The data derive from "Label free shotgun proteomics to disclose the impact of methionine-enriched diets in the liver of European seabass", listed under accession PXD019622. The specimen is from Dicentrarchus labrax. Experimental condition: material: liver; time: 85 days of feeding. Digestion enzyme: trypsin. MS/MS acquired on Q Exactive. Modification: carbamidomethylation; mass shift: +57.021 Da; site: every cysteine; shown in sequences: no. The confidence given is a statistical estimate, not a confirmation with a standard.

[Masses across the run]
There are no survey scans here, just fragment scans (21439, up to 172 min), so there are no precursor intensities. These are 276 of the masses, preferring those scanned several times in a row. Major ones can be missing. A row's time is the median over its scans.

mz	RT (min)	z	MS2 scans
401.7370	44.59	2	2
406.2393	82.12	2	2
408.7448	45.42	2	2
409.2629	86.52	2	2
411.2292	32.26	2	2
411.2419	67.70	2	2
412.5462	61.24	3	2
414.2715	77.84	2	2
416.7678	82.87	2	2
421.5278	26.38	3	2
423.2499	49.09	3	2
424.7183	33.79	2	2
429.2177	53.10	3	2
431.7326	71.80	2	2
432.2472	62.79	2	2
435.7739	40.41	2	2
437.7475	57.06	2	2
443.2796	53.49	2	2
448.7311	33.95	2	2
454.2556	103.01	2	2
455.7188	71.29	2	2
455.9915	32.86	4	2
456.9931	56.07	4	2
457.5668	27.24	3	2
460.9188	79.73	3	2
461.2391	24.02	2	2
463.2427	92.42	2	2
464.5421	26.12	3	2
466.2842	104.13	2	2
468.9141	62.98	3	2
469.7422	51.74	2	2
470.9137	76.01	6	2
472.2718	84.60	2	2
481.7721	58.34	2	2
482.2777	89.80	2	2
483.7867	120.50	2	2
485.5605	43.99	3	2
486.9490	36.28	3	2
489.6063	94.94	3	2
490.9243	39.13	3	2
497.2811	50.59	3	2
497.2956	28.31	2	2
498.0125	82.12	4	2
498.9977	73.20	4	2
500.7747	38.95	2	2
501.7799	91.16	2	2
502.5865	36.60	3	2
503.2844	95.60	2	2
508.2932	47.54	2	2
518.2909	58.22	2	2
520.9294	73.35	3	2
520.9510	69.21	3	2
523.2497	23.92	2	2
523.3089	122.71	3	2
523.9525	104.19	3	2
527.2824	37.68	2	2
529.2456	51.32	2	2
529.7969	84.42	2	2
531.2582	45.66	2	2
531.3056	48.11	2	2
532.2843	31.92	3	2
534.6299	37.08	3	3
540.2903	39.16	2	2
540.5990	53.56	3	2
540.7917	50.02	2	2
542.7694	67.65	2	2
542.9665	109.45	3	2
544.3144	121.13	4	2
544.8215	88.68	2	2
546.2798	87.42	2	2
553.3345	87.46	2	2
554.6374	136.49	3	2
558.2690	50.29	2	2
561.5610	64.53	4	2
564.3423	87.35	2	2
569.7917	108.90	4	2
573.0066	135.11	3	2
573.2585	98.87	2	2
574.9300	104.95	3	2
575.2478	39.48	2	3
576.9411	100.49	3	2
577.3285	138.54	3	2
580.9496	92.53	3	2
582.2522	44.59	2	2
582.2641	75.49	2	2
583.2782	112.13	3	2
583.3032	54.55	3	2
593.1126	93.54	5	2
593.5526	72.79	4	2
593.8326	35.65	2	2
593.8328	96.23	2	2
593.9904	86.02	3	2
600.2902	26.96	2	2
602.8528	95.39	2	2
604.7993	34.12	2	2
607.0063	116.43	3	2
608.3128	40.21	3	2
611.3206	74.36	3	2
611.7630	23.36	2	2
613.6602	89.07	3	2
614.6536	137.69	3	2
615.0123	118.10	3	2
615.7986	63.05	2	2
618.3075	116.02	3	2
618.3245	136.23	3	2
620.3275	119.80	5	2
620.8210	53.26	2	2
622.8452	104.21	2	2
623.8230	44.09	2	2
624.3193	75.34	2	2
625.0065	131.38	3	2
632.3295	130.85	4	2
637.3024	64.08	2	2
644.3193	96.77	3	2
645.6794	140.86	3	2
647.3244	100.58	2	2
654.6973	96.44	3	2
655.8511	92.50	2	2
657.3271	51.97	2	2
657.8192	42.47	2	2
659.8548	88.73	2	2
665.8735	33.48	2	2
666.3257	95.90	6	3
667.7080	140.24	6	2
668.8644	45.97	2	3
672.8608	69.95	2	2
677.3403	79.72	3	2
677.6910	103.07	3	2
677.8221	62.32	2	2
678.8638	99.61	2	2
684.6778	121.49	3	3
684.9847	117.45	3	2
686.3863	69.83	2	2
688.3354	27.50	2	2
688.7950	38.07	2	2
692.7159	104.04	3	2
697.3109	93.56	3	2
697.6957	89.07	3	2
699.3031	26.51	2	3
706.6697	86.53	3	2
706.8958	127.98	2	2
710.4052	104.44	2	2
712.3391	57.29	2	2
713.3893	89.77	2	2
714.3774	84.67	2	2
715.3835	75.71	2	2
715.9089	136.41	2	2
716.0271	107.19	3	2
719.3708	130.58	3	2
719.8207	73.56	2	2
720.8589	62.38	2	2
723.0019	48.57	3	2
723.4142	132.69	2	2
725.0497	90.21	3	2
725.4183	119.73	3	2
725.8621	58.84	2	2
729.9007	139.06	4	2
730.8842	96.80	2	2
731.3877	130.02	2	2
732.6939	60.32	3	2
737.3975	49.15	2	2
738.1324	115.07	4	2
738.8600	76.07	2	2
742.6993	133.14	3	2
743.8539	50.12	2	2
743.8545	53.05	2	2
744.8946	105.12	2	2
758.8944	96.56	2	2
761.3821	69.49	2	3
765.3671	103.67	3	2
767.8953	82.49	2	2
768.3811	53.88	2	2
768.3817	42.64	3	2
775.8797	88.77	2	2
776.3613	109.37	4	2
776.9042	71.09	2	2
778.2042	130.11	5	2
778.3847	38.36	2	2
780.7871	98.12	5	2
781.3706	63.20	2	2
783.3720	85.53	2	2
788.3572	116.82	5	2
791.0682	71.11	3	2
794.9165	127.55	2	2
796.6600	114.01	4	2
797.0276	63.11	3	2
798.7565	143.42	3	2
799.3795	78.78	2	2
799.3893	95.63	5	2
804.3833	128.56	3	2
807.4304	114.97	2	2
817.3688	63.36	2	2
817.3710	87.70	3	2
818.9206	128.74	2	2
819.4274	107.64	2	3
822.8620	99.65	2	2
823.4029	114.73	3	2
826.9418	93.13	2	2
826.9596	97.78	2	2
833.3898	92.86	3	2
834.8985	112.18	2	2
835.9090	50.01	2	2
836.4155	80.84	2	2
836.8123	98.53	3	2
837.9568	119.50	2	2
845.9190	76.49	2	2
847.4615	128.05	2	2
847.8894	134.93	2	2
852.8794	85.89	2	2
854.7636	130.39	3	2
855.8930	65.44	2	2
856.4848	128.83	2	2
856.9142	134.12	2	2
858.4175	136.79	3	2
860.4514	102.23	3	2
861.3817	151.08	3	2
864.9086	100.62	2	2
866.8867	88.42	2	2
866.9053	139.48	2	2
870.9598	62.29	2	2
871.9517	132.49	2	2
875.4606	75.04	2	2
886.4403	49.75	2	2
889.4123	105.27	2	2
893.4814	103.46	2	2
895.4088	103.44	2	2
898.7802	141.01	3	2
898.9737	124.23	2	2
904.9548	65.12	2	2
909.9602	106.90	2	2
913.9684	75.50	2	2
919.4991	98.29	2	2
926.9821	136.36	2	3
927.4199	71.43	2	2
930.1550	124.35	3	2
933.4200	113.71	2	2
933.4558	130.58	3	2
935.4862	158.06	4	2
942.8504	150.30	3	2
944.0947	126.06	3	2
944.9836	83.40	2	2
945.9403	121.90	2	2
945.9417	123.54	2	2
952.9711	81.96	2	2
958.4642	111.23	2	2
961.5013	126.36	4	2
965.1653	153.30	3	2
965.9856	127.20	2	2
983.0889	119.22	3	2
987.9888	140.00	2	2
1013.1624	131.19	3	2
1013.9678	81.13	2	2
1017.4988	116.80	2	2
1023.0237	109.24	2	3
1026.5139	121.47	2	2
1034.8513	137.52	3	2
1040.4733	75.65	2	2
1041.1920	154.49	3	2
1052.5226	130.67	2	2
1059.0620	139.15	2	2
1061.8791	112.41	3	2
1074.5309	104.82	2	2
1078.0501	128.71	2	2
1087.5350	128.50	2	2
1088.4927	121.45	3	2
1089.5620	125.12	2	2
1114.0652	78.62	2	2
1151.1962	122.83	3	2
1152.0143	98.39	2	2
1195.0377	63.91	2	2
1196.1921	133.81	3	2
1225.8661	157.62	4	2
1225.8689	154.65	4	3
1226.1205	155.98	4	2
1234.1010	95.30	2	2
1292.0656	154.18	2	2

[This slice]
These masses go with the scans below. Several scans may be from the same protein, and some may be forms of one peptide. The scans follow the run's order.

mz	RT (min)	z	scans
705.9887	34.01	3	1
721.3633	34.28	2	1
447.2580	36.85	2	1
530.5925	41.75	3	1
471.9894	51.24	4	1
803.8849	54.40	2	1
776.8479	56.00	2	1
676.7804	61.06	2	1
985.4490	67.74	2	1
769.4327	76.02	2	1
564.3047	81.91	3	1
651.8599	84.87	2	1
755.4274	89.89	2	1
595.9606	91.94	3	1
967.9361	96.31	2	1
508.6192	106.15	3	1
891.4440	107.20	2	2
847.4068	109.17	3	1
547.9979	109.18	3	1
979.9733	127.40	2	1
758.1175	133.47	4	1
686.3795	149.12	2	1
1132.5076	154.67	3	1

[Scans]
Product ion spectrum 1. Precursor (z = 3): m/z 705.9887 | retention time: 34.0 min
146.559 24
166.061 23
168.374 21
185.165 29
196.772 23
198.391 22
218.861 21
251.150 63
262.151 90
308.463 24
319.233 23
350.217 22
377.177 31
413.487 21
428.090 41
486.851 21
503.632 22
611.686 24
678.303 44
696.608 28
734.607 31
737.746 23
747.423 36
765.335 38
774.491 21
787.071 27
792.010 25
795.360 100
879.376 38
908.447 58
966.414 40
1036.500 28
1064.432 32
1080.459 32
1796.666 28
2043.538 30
ID: IHVSDQDLQNSNSSVDDSR [0.99]
Source protein: E1 ubiquitin-activating enzyme (A0A8C4HKC1)
Matched peaks: 251.150 b2, 262.151 y2, 350.217 b3, 377.177 y3, 678.303 y6, 765.335 y7, 795.360 b7, 879.376 y8, 908.447 b8, 966.414 y9, 1036.500 b9, 1080.459 y10

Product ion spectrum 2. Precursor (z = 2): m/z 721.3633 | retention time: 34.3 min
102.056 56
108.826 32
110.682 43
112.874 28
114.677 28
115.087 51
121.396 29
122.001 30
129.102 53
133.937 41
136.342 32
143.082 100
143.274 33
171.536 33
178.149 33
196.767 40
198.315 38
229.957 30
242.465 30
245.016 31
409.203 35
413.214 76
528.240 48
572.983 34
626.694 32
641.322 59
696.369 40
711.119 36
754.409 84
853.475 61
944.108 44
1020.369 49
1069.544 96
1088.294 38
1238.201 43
ID: AAETSEVLLDHEK [0.99]
Source protein: Arginine--tRNA ligase, cytoplasmic (rars1, A0A8C4GW49)
Matched peaks: 102.056 Imm-E, 115.087 a2, 129.102 y1-H2O, 143.082 b2, 413.214 y3, 528.240 y4, 641.322 y5, 754.409 y6, 853.475 y7, 1069.544 y9

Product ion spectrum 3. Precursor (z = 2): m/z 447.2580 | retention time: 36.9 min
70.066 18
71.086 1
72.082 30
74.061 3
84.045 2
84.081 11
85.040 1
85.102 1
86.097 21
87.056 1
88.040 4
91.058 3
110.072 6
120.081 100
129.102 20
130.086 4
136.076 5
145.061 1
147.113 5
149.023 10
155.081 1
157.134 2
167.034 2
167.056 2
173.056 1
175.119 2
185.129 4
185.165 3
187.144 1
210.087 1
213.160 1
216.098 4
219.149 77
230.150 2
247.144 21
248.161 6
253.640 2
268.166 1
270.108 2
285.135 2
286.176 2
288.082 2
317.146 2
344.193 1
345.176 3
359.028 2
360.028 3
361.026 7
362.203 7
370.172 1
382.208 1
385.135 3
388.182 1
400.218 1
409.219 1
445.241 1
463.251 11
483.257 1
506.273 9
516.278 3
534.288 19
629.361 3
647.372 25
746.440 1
ID: FVIATNTK [0.99]
Source protein: Large ribosomal subunit protein eL6 (A0A8C4E4Z1)
Matched peaks: 72.082 Imm-V, 74.061 Imm-T, 84.081 Imm-K-NH3, 86.097 Imm-L/I, 87.056 Imm-N, 120.081 Imm-F, 129.102 y1-H2O, 130.086 y1-NH3, 147.113 y1, 157.134 int(IA-CO), 185.129 int(IA), 185.165 int(VI-CO), 213.160 int(VI), 216.098 int(TN), 219.149 a2, 230.150 y2-H2O, 247.144 b2, 248.161 y2, 268.166 int(IAT-H2O), 286.176 int(IAT), 317.146 int(TNT), 344.193 y3-H2O, 345.176 y3-NH3, 362.203 y3, 388.182 int(ATNT), 400.218 int(IATN), 445.241 y4-H2O, 463.251 y4, 516.278 y5-H2O, 534.288 y5, 629.361 y6-H2O, 647.372 y6, 746.440 y7

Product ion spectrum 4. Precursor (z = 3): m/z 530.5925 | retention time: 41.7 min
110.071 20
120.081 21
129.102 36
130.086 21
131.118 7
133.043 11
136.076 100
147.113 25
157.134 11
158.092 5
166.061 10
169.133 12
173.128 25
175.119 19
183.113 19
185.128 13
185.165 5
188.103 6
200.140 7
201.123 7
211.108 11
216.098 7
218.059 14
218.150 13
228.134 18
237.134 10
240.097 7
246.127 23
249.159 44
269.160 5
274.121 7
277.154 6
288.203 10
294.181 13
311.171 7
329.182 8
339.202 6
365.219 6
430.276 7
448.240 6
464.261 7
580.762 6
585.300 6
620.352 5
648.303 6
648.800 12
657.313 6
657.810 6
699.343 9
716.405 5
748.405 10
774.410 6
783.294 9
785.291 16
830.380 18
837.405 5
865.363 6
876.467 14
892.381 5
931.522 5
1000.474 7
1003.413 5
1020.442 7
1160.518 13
ID: YLQNAYEREEFK [0.90]
Source protein: Chloride intracellular channel protein (clic2, A0A8P4K2T4)
Matched peaks: 120.081 Imm-F, 129.102 y1-H2O, 130.086 y1-NH3, 136.076 Imm-Y, 147.113 y1, 249.159 a2, 277.154 b2, 294.181 y2, 648.303 y10-H2O++, 648.800 b10++, 657.313 y10++, 657.810 y10++ isotope, 837.405 y6, 1000.474 y7

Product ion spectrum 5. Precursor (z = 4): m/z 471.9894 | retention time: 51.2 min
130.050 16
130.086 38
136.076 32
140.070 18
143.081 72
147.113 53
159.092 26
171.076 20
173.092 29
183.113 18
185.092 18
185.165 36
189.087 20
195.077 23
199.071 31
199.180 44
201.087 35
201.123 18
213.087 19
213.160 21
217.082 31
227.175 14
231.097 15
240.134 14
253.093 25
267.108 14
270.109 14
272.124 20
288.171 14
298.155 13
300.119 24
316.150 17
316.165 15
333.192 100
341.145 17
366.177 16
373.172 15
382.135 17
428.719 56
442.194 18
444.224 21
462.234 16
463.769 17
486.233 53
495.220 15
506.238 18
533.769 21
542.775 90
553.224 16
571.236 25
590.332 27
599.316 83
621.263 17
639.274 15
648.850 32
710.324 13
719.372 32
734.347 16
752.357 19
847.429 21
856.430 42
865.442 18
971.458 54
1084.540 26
Compared with scan 2, this peptide measures about 443.22 Da heavier. The peaks in common include scan 2's b2. Moved by the same mass: that scan's y3 to 856.430 (y6 here), y4 to 971.458 (y7 here), y5 to 1084.540 (y8 here).
ID: AAETSEVLLDHEKEWK [0.99]
Source protein: Arginine--tRNA ligase, cytoplasmic (rars1, A0A8C4GW49)
Matched peaks: 130.086 y1-NH3, 143.081 b2, 147.113 y1, 159.092 Imm-W, 171.076 int(TS-H2O), 173.092 int(AE-CO), 185.165 int(VL-CO), 189.087 int(TS), 199.071 int(SE-H2O), 199.180 int(LL-CO), 201.087 int(AE), 213.087 int(ET-H2O), 213.160 int(VL), 217.082 int(SE), 227.175 int(LL), 231.097 int(ET), 253.093 int(DH), 267.108 int(HE), 272.124 b3, 316.150 int(SEV), 316.165 y2-NH3, 333.192 y2, 366.177 int(LDH), 373.172 b4, 382.135 int(DHE), 428.719 y6++, 442.194 b5-H2O, 444.224 y3-H2O, 462.234 y3, 486.233 y7++, 495.220 int(LDHE), 533.769 y8-H2O++, 542.775 y8++, 571.236 b6-H2O, 590.332 y4, 599.316 y9++, 648.850 y10++, 719.372 y5, 856.430 y6, 971.458 y7, 1084.540 y8

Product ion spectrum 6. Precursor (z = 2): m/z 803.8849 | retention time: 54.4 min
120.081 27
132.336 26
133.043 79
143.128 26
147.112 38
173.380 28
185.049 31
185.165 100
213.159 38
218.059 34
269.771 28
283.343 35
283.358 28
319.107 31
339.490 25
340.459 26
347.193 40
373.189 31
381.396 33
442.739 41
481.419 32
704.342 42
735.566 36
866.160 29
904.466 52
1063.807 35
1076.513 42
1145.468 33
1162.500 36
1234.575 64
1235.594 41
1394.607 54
ID: VLCGTGDTVEEVAEK [0.99]
Source protein: Threonine synthase like 1 (LOC127369433, A0A8C4HX15)
Matched peaks: 133.043 Imm-C(cam), 147.112 y1, 185.165 a2, 213.159 b2, 218.059 int(CG), 319.107 int(CGT), 347.193 y3, 373.189 b3, 704.342 y6, 904.466 y8, 1076.513 y10, 1234.575 y12, 1394.607 y13

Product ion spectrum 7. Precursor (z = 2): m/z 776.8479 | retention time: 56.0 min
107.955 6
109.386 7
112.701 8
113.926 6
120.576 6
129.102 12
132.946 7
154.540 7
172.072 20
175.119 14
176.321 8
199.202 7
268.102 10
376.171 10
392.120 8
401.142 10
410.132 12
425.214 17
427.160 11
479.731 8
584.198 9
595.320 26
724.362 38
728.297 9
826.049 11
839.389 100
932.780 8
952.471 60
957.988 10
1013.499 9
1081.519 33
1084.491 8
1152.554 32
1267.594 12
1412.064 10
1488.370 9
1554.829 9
ID: NGNDAEIDEGLYSR [0.99]
Source protein: E1 ubiquitin-activating enzyme (A0A8C4HKC1)
Matched peaks: 172.072 b2, 175.119 y1, 268.102 b3-H2O, 401.142 b4, 425.214 y3, 584.198 b6-NH3, 595.320 y5, 724.362 y6, 839.389 y7, 952.471 y8, 1081.519 y9, 1152.554 y10

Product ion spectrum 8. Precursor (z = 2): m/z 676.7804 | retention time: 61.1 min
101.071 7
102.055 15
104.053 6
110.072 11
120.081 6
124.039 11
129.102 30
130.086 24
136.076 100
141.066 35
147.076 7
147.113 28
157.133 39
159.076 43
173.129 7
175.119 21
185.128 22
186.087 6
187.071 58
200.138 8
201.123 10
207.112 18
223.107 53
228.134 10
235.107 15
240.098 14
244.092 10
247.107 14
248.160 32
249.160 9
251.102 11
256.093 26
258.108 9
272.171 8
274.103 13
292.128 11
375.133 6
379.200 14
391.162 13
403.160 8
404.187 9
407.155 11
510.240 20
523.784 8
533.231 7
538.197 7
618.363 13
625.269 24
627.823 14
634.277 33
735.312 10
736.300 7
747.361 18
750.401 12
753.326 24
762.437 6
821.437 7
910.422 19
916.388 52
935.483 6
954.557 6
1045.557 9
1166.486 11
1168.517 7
ID: GESYYQDMMTK [0.99]
Source protein: Arginine--tRNA ligase, cytoplasmic (rars1, A0A8C4GW49)
Matched peaks: 101.071 Imm-Q, 102.055 Imm-E, 104.053 Imm-M, 129.102 y1-H2O, 130.086 y1-NH3, 136.076 Imm-Y, 147.113 y1, 159.076 a2, 187.071 b2, 223.107 int(SY-CO), 244.092 int(QD), 248.160 y2, 251.102 int(SY), 256.093 b3-H2O, 274.103 b3, 292.128 int(YQ), 375.133 int(QDM), 379.200 y3, 407.155 int(YQD), 510.240 y4, 538.197 int(YQDM), 625.269 y5, 735.312 y6-H2O, 736.300 y6-NH3, 753.326 y6, 916.388 y7, 1166.486 y9

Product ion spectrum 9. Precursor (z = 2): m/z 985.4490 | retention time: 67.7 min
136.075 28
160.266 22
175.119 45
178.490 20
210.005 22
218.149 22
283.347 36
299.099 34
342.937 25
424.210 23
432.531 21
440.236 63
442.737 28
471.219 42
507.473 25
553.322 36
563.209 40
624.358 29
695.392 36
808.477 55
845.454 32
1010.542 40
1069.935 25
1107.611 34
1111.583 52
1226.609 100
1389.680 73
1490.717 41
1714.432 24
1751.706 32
ID: SDGGYTYDTSDLAALHQR [0.99]
Source protein: Arginine--tRNA ligase, cytoplasmic (rars1, A0A8C4GW49)
Matched peaks: 136.075 Imm-Y, 175.119 y1, 299.099 b4-H2O, 440.236 y3, 553.322 y4, 563.209 b6-H2O, 624.358 y5, 695.392 y6, 808.477 y7, 1010.542 y9, 1111.583 y10, 1226.609 y11, 1389.680 y12, 1490.717 y13

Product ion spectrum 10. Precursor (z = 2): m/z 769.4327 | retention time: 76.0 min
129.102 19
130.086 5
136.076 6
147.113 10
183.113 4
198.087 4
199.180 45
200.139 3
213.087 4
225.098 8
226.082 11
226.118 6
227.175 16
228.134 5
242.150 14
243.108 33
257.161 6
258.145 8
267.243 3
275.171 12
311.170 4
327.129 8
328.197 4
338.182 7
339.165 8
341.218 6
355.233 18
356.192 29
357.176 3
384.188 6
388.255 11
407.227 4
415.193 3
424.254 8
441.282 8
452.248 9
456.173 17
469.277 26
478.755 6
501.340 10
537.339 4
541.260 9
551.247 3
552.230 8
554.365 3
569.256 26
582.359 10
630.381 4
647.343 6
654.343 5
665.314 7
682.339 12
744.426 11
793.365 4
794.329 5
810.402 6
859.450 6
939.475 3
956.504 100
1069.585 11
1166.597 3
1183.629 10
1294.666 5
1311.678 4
ID: IIQNLPDNELIQK [0.99]
Source protein: Arginine--tRNA ligase, cytoplasmic (rars1, A0A8C4GW49)
Matched peaks: 129.102 y1-H2O, 130.086 y1-NH3, 147.113 y1, 199.180 a2, 200.139 int(NL-CO), 213.087 int(PD), 227.175 b2, 228.134 int(NL), 242.150 int(IQ), 243.108 int(QN), 257.161 y2-H2O, 258.145 y2-NH3, 275.171 y2, 327.129 int(PDN), 339.165 int(NEL-H2O), 355.233 b3, 356.192 int(IQN), 357.176 int(NEL), 388.255 y3, 441.282 a4, 452.248 b4-NH3, 456.173 int(PDNE), 469.277 b4, 478.755 y8++, 501.340 y4, 554.365 a5, 569.256 int(PDNEL), 582.359 b5, 630.381 y5, 647.343 y11-H2O++, 682.339 int(PDNELI), 744.426 y6, 859.450 y7, 939.475 y8-NH3, 956.504 y8, 1069.585 y9, 1166.597 y10-NH3, 1183.629 y10, 1294.666 y11-NH3, 1311.678 y11

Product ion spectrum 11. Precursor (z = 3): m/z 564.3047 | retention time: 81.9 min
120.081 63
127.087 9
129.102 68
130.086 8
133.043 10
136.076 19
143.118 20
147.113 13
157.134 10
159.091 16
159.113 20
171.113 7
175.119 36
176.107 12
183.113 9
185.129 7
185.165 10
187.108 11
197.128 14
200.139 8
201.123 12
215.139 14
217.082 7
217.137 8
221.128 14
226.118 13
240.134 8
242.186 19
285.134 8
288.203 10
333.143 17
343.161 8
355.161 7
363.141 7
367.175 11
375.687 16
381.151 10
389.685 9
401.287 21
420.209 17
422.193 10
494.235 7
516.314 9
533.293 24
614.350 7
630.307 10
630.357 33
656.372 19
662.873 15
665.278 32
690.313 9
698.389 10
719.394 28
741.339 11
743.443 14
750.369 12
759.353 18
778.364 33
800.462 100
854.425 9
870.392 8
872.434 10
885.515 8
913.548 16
ID: FHHENIIGINDILR [0.99]
Source protein: Mitogen-activated protein kinase (mapk3, A0A8C4IMB3)
Matched peaks: 120.081 Imm-F, 175.119 y1, 285.134 b2, 288.203 y2, 333.143 b5++, 343.161 int(IND), 363.141 int(HEN-H2O), 381.151 int(HEN), 389.685 b6++, 401.287 y3, 422.193 b3, 494.235 int(HENI), 516.314 y4, 630.357 y5, 665.278 b5, 743.443 y6, 750.369 a6, 778.364 b6, 800.462 y7, 913.548 y8

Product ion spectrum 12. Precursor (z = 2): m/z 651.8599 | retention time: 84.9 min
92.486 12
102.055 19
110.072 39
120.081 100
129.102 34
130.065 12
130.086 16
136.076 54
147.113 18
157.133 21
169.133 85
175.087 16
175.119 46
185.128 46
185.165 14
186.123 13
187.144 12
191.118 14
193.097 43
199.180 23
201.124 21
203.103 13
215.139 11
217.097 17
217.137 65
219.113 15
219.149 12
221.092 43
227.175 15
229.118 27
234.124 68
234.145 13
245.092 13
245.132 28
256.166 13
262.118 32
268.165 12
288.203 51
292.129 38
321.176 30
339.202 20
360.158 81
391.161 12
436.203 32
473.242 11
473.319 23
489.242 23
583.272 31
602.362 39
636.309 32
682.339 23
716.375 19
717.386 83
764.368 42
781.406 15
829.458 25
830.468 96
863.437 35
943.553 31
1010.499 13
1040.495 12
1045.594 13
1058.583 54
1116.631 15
ID: LMDLLDEGLKR [0.99]
Source protein: Arginine--tRNA ligase, cytoplasmic (rars1, A0A8C4GW49)
Matched peaks: 102.055 Imm-E, 175.119 y1, 217.137 a2, 245.132 b2, 360.158 b3, 473.242 b4, 473.319 y4, 602.362 y5, 717.386 y6, 830.468 y7, 943.553 y8, 1058.583 y9

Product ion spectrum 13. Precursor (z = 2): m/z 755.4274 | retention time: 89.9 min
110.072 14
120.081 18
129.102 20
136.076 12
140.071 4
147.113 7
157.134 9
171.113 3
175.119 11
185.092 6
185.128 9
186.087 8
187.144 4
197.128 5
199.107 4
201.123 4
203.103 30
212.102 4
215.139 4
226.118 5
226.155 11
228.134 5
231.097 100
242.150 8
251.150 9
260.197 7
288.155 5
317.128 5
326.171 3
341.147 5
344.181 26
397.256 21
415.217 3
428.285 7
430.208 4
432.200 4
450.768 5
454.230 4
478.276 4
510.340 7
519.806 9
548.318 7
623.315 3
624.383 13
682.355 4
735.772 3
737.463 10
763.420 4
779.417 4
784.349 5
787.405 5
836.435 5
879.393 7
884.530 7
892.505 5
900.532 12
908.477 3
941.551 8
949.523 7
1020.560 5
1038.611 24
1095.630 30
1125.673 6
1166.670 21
ID: TEIAGPGFINIHLK [0.99]
Source protein: Arginine--tRNA ligase, cytoplasmic (rars1, A0A8C4GW49)
Matched peaks: 110.072 Imm-H, 120.081 Imm-F, 129.102 y1-H2O, 147.113 y1, 157.134 int(IA-CO), 185.128 int(IA), 203.103 a2, 212.102 int(GPG), 226.118 int(AGP), 228.134 int(IN), 231.097 b2, 242.150 int(IAG), 251.150 int(IH), 260.197 y2, 326.171 b3-H2O, 344.181 b3, 397.256 y3, 415.217 b4, 454.230 b5-H2O, 478.276 int(INIH), 510.340 y4, 519.806 y9++, 548.318 y10++, 624.383 y5, 737.463 y6, 884.530 y7, 941.551 y8, 1038.611 y9, 1095.630 y10, 1166.670 y11

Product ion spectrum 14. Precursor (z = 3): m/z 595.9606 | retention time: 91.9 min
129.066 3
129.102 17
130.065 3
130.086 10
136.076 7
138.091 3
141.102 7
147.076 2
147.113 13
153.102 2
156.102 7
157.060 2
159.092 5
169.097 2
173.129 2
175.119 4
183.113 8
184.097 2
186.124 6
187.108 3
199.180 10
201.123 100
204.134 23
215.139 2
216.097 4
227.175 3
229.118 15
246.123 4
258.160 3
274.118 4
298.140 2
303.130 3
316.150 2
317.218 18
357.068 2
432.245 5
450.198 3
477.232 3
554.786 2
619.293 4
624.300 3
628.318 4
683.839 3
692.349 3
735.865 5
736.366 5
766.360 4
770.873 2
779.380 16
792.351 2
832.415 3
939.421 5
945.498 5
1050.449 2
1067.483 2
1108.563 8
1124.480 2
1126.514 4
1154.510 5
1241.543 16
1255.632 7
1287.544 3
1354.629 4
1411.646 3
ID: DLSSQFYLREDDLGK [0.99]
Source protein: E1 ubiquitin-activating enzyme (A0A8C4HKC1)
Matched peaks: 129.102 y1-H2O, 130.086 y1-NH3, 136.076 Imm-Y, 147.113 y1, 186.124 y2-H2O, 187.108 y2-NH3, 201.123 a2, 204.134 y2, 216.097 int(SQ), 229.118 b2, 298.140 b3-H2O, 303.130 int(SSQ), 316.150 b3, 317.218 y3, 432.245 y4, 450.198 int(SSQF), 554.786 y9++, 628.318 y10++, 683.839 y11-NH3++, 692.349 y11++, 735.865 y12++, 736.366 y12++ isotope, 770.873 y13-NH3++, 779.380 y13++, 832.415 y7, 945.498 y8, 1108.563 y9, 1255.632 y10, 1354.629 b11
Likely also present: LISWYDNEFGYSHR, 3+, precursor 596.28. Ions: 175.119 y1, 227.175 b2, 619.293 y5, 766.360 y6, 1124.480 y9, 1287.544 y10

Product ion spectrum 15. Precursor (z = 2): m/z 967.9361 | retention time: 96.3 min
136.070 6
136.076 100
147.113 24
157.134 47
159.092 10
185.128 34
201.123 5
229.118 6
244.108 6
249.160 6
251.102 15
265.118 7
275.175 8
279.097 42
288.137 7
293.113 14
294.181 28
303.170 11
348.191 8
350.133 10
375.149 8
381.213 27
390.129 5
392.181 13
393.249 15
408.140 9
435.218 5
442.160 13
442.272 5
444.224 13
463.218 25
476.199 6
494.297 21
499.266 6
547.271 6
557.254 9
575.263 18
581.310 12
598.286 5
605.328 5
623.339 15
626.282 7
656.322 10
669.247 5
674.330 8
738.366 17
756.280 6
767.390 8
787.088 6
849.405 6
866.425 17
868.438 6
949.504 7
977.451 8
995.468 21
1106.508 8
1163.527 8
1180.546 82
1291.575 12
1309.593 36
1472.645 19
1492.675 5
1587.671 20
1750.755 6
ID: ALYDYEGQEQDELSFK [0.99]
Source protein: Protein kinase C and casein kinase substrate in neurons 2 (pacsin2, A0A8C4ISG3)
Matched peaks: 136.076 Imm-Y, 147.113 y1, 157.134 a2, 185.128 b2, 201.123 int(LS), 251.102 int(YD-CO), 265.118 int(YE-CO), 279.097 int(YD), 293.113 int(YE), 294.181 y2, 348.191 b3, 350.133 int(YEG), 381.213 y3, 390.129 int(DYE-H2O), 392.181 int(LYD), 408.140 int(DYE), 442.160 int(YDY), 463.218 b4, 494.297 y4, 598.286 a5, 605.328 y5-H2O, 623.339 y5, 626.282 b5, 738.366 y6, 849.405 y7-NH3, 866.425 y7, 977.451 y8-H2O, 995.468 y8, 1106.508 y9-NH3, 1163.527 y10-NH3, 1180.546 y10, 1291.575 y11-H2O, 1309.593 y11, 1472.645 y12, 1587.671 y13, 1750.755 y14

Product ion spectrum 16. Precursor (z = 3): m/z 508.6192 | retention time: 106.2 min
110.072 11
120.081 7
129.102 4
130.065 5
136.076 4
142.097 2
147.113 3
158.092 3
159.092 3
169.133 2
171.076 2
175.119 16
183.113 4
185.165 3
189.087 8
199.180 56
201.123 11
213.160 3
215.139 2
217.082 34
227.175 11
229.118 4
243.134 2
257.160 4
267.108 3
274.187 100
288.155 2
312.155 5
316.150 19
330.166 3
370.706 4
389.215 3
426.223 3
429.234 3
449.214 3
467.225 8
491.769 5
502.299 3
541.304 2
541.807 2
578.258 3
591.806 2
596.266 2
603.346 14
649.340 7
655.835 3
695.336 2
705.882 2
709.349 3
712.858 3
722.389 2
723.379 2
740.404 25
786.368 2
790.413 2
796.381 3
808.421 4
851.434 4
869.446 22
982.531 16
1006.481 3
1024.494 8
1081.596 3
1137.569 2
ID: LLSEVLEHTLDVR [0.99]
Source protein: Synembryn (A0A8C4IFH0)
Matched peaks: 110.072 Imm-H, 158.092 y1-NH3, 175.119 y1, 183.113 int(LS-H2O), 185.165 int(VL-CO), 189.087 int(SE-CO), 199.180 a2, 201.123 int(LS), 213.160 int(VL), 215.139 int(TL), 217.082 int(SE), 227.175 b2, 229.118 int(EV), 243.134 int(LE), 257.160 y2-NH3, 267.108 int(EH), 274.187 y2, 312.155 int(LSE-H2O), 316.150 int(SEV), 330.166 int(LSE), 370.706 y6++, 389.215 y3, 426.223 y7-H2O++, 429.234 int(LSEV), 467.225 int(HTLD), 491.769 y8++, 502.299 y4, 541.304 y9++, 541.807 y9++ isotope, 603.346 y5, 649.340 y11++, 705.882 y12++, 722.389 y6-H2O, 723.379 y6-NH3, 740.404 y6, 851.434 y7-H2O, 869.446 y7, 982.531 y8, 1081.596 y9

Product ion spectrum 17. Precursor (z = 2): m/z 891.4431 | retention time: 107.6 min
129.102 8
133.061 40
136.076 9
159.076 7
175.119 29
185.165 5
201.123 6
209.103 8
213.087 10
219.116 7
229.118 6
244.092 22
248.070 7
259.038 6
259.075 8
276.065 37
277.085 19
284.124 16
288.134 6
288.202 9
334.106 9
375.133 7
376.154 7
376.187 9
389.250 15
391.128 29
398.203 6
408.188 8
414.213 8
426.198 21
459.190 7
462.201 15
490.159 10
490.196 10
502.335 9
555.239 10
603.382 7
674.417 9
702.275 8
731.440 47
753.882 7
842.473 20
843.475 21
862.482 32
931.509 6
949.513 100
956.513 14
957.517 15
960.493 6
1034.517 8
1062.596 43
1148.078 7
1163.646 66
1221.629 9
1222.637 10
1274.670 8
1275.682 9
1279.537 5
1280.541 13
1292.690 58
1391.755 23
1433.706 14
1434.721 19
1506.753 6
ID: no peptide assigned

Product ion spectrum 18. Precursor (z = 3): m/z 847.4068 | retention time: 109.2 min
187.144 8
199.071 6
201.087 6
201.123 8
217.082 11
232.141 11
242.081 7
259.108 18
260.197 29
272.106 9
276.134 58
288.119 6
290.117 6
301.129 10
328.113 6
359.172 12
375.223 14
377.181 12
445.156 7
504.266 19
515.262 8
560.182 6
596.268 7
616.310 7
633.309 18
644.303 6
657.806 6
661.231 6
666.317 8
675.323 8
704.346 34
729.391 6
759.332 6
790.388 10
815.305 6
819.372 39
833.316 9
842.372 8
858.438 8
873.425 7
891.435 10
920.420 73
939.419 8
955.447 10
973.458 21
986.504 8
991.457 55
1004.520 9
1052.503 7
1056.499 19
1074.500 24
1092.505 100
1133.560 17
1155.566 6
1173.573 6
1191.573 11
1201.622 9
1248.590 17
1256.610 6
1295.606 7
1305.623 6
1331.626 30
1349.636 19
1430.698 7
ID: FQTIYHTLEDTVTATDAEEDLK [0.99]
Source protein: Protein kinase C and casein kinase substrate in neurons 2 (pacsin2, A0A8C4ISG3)
Matched peaks: 199.071 int(DT-H2O), 201.087 int(AE), 201.123 int(TV), 217.082 int(DT), 259.108 b2-NH3, 260.197 y2, 276.134 b2, 288.119 int(ATD), 301.129 int(YH), 359.172 b3-H2O, 375.223 y3, 377.181 b3, 445.156 int(DAEE), 504.266 y4, 515.262 int(TIYH), 633.309 y5, 666.317 b11-H2O++, 675.323 b11++, 704.346 y6, 790.388 b6, 819.372 y7, 873.425 b7-H2O, 891.435 b7, 920.420 y8, 986.504 b8-H2O, 991.457 y9, 1004.520 b8, 1074.500 y10-H2O, 1092.505 y10, 1133.560 b9, 1173.573 y11-H2O, 1191.573 y11, 1248.590 b10, 1331.626 b11-H2O, 1349.636 b11, 1430.698 b12-H2O

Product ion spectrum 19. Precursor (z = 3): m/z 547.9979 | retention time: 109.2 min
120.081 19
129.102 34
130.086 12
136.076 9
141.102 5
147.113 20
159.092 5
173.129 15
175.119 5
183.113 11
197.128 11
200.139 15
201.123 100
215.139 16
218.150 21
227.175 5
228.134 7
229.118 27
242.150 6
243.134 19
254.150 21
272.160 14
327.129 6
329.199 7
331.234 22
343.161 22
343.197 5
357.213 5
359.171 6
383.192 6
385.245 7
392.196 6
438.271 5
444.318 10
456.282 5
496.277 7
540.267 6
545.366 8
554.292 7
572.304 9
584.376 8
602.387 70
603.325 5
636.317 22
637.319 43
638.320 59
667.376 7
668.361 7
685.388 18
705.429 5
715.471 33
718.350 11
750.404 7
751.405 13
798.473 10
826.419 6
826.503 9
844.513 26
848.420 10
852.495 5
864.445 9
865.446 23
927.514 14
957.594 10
ID: VKEQSILELGTLLAK [0.99]
Source protein: 26S proteasome non-ATPase regulatory subunit 11 (PSMD11, E6ZI09)
Matched peaks: 129.102 y1-H2O, 130.086 y1-NH3, 147.113 y1, 197.128 int(TL-H2O), 200.139 y2-H2O, 201.123 y2-NH3, 215.139 int(TL), 218.150 y2, 227.175 int(IL), 243.134 int(LE), 254.150 int(LGT-H2O), 272.160 int(LGT), 331.234 y3, 343.197 b6++, 357.213 b3, 385.245 int(LGTL), 444.318 y4, 545.366 y5, 554.292 b5-H2O, 572.304 b5, 584.376 y6-H2O, 602.387 y6, 667.376 b6-H2O, 668.361 b6-NH3, 685.388 b6, 715.471 y7, 798.473 b7, 826.503 y8-H2O, 844.513 y8, 927.514 b8, 957.594 y9

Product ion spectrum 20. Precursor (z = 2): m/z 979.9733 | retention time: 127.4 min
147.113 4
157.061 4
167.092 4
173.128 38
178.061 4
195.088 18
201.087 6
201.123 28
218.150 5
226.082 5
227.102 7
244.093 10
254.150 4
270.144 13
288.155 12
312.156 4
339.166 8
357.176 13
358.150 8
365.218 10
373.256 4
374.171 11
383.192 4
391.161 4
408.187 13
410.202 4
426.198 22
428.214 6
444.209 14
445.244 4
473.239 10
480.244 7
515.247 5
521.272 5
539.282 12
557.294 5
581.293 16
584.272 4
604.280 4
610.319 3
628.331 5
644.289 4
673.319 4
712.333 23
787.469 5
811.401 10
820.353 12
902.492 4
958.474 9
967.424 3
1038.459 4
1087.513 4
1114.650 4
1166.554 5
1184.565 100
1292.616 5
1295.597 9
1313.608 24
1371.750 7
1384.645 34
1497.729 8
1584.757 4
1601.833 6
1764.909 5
ID: SISSSLAEPEFVMTDFAK [0.99]
Source protein: E1 ubiquitin-activating enzyme (A0A8C4HKC1)
Matched peaks: 147.113 y1, 173.128 a2, 201.087 int(AE), 201.123 b2, 218.150 y2, 227.102 int(EP), 270.144 b3-H2O, 288.155 b3, 357.176 b4-H2O, 365.218 y3, 374.171 int(PEF), 444.209 b5-H2O, 473.239 int(PEFV), 480.244 y4, 557.294 b6-H2O, 581.293 y5, 584.272 y10-NH3++, 604.280 int(PEFVM), 628.331 b7-H2O, 712.333 y6, 811.401 y7, 958.474 y8, 1087.513 y9, 1166.554 y10-H2O, 1184.565 y10, 1295.597 y11-H2O, 1313.608 y11, 1384.645 y12, 1497.729 y13, 1584.757 y14
Likely also present: GHYTEGAELVDSVLDVVR, 2+, precursor 979.99. Ions: 195.088 b2, 358.150 b3, 373.256 y3, 787.469 y7, 902.492 y8, 1114.650 y10, 1371.750 y13, 1601.833 y15, 1764.909 y16

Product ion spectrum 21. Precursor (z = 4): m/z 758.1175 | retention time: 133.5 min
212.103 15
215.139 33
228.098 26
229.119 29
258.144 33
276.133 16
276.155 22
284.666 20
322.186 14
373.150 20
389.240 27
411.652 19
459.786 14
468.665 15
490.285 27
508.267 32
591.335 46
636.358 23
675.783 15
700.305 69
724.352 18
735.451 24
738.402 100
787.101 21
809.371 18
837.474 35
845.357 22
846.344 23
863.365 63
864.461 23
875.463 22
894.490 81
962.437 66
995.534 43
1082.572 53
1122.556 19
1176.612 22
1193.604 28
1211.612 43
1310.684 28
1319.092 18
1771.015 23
Against scan 18, this peptide measures about 489.24 Da heavier. Shared peaks include scan 18's b2. Shifted by that mass: scan 18's y3 to 864.461 (y6 here), y5 to 1122.556 (y8 here), y6 to 1193.604 (y9 here).
ID: FQTIYHTLEDTVTATDAEEDLKWFR [0.90]
Source protein: Protein kinase C and casein kinase substrate in neurons 2 (pacsin2, A0A8C4ISG3)
Matched peaks: 276.133 b2, 322.186 y2, 508.267 y3, 636.358 y4, 864.461 y6, 1122.556 y8, 1193.604 y9
Likely also present: WGEAGAQYVVESTGVFTTIEK, 3+, precursor 758.04. Ions: 276.155 y2, 373.150 b3, 389.240 y3, 490.285 y4, 591.335 y5, 700.305 b7, 738.402 y6, 837.474 y7, 863.365 b8, 894.490 y8, 962.437 b9, 995.534 y9, 1082.572 y10, 1211.612 y11, 1310.684 y12

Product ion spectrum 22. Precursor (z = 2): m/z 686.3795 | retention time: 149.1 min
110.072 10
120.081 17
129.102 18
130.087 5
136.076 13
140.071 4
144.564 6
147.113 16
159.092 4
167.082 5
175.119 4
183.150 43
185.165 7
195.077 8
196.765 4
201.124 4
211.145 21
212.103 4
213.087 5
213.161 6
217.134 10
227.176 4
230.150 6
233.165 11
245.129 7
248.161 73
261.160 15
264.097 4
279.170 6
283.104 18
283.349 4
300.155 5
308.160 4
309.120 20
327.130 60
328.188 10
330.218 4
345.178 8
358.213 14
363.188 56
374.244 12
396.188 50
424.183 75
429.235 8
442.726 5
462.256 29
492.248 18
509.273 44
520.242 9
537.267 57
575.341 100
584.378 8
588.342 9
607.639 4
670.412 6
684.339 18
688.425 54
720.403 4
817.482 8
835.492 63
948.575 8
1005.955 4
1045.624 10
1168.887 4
ID: [-17.0265]-QTNPLFILVDTK [0.99]
Source protein: Prolyl endopeptidase (prep, A0A8C4HGG4)
Matched peaks: 120.081 Imm-F, 129.102 y1-H2O, 130.087 y1-NH3, 147.113 y1, 183.150 int(PL-CO), 185.165 int(LV-CO), 195.077 b2-H2O, 211.145 int(PL), 212.103 int(NP), 213.087 b2, 213.161 int(LV), 227.176 int(IL), 230.150 y2-H2O, 233.165 int(LF-CO), 248.161 y2, 261.160 int(LF), 309.120 b3-H2O, 327.130 b3, 328.188 int(LVD), 345.178 y3-H2O, 358.213 int(PLF), 363.188 y3, 374.244 int(LFI), 396.188 a4, 424.183 b4, 429.235 int(LVDT), 462.256 y4, 509.273 a5, 520.242 b5-NH3, 537.267 b5, 575.341 y5, 584.378 int(PLFIL), 670.412 y6-H2O, 684.339 b6, 688.425 y6, 817.482 y7-H2O, 835.492 y7, 948.575 y8, 1045.624 y9

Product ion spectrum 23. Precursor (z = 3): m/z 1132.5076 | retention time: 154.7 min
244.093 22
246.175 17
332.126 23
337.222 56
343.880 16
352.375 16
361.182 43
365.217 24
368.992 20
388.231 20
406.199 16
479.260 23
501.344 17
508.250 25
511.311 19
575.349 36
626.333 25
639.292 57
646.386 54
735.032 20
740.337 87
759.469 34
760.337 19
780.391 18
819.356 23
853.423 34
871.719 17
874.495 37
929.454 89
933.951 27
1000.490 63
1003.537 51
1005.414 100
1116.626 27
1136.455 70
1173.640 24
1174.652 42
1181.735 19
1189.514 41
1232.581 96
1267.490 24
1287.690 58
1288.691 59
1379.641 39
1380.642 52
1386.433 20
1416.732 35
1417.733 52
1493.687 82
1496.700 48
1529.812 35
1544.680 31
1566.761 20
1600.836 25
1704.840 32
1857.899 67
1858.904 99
ID: NPSDEYLEGMMAEAPGPINFTMFLTMFGER [0.90]
Source protein: a variant or close relative of Myosin, light chain 12, genome duplicate 1 (myl12.1, A0A8C4I0A4)
Matched peaks: 332.126 int(MAE), 361.182 y3, 365.217 int(PGPI), 406.199 int(EYL), 479.260 int(PGPIN), 508.250 y4, 626.333 int(PGPINF), 639.292 y5, 740.337 y6, 819.356 b7, 853.423 y7, 929.454 y16++, 1000.490 y8, 1005.414 b9, 1136.455 b10, 1232.581 y10, 1267.490 b11, 1379.641 y11, 1380.642 y11 isotope, 1493.687 y12, 1857.899 y16, 1858.904 y16 isotope

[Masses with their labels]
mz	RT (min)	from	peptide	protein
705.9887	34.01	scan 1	IHVSDQDLQNSNSSVDDSR	E1 ubiquitin-activating enzyme (A0A8C4HKC1)
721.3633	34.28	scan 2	AAETSEVLLDHEK	rars1
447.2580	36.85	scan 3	FVIATNTK	Large ribosomal subunit protein eL6 (A0A8C4E4Z1)
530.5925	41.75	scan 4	YLQNAYEREEFK	clic2
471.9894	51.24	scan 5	AAETSEVLLDHEKEWK	rars1
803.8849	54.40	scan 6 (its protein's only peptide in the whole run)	VLCGTGDTVEEVAEK	Threonine synthase like 1 (A0A8C4HX15) (rests on one peptide)
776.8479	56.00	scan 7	NGNDAEIDEGLYSR	E1 ubiquitin-activating enzyme (A0A8C4HKC1)
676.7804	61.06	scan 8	GESYYQDMMTK	rars1
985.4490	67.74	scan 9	SDGGYTYDTSDLAALHQR	rars1
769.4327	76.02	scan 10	IIQNLPDNELIQK	rars1
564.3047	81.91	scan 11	FHHENIIGINDILR	mapk3
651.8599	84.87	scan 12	LMDLLDEGLKR	rars1
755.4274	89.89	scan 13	TEIAGPGFINIHLK	rars1
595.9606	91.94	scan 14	DLSSQFYLREDDLGK	E1 ubiquitin-activating enzyme (A0A8C4HKC1)
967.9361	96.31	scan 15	ALYDYEGQEQDELSFK	pacsin2
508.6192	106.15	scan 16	LLSEVLEHTLDVR	Synembryn (A0A8C4IFH0)
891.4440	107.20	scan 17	unassigned	-
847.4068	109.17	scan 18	FQTIYHTLEDTVTATDAEEDLK	pacsin2
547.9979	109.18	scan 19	VKEQSILELGTLLAK	PSMD11
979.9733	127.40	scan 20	SISSSLAEPEFVMTDFAK	E1 ubiquitin-activating enzyme (A0A8C4HKC1)
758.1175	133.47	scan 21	FQTIYHTLEDTVTATDAEEDLKWFR	pacsin2
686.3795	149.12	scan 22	[-17.0265]-QTNPLFILVDTK	prep
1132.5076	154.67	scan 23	NPSDEYLEGMMAEAPGPINFTMFLTMFGER	a variant or close relative of myl12.1

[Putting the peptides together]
- Scans 1, 7, 14 and 20: 4 peptides of E1 ubiquitin-activating enzyme (A0A8C4HKC1). These scans cover residues 70-83, 137-151, 331-348 and 833-851 of its 1083 residues.
- Scans 2, 5, 8, 9, 10, 12 and 13: 7 peptides of Arginine--tRNA ligase, cytoplasmic (rars1, A0A8C4GW49). These scans cover residues 171-197, 364-374, 408-425, 492-502 and 588-603 of its 690 residues.
- Scans 15, 18 and 21: 3 peptides of Protein kinase C and casein kinase substrate in neurons 2 (pacsin2, A0A8C4ISG3). These scans cover residues 262-286 and 451-466 of its 504 residues.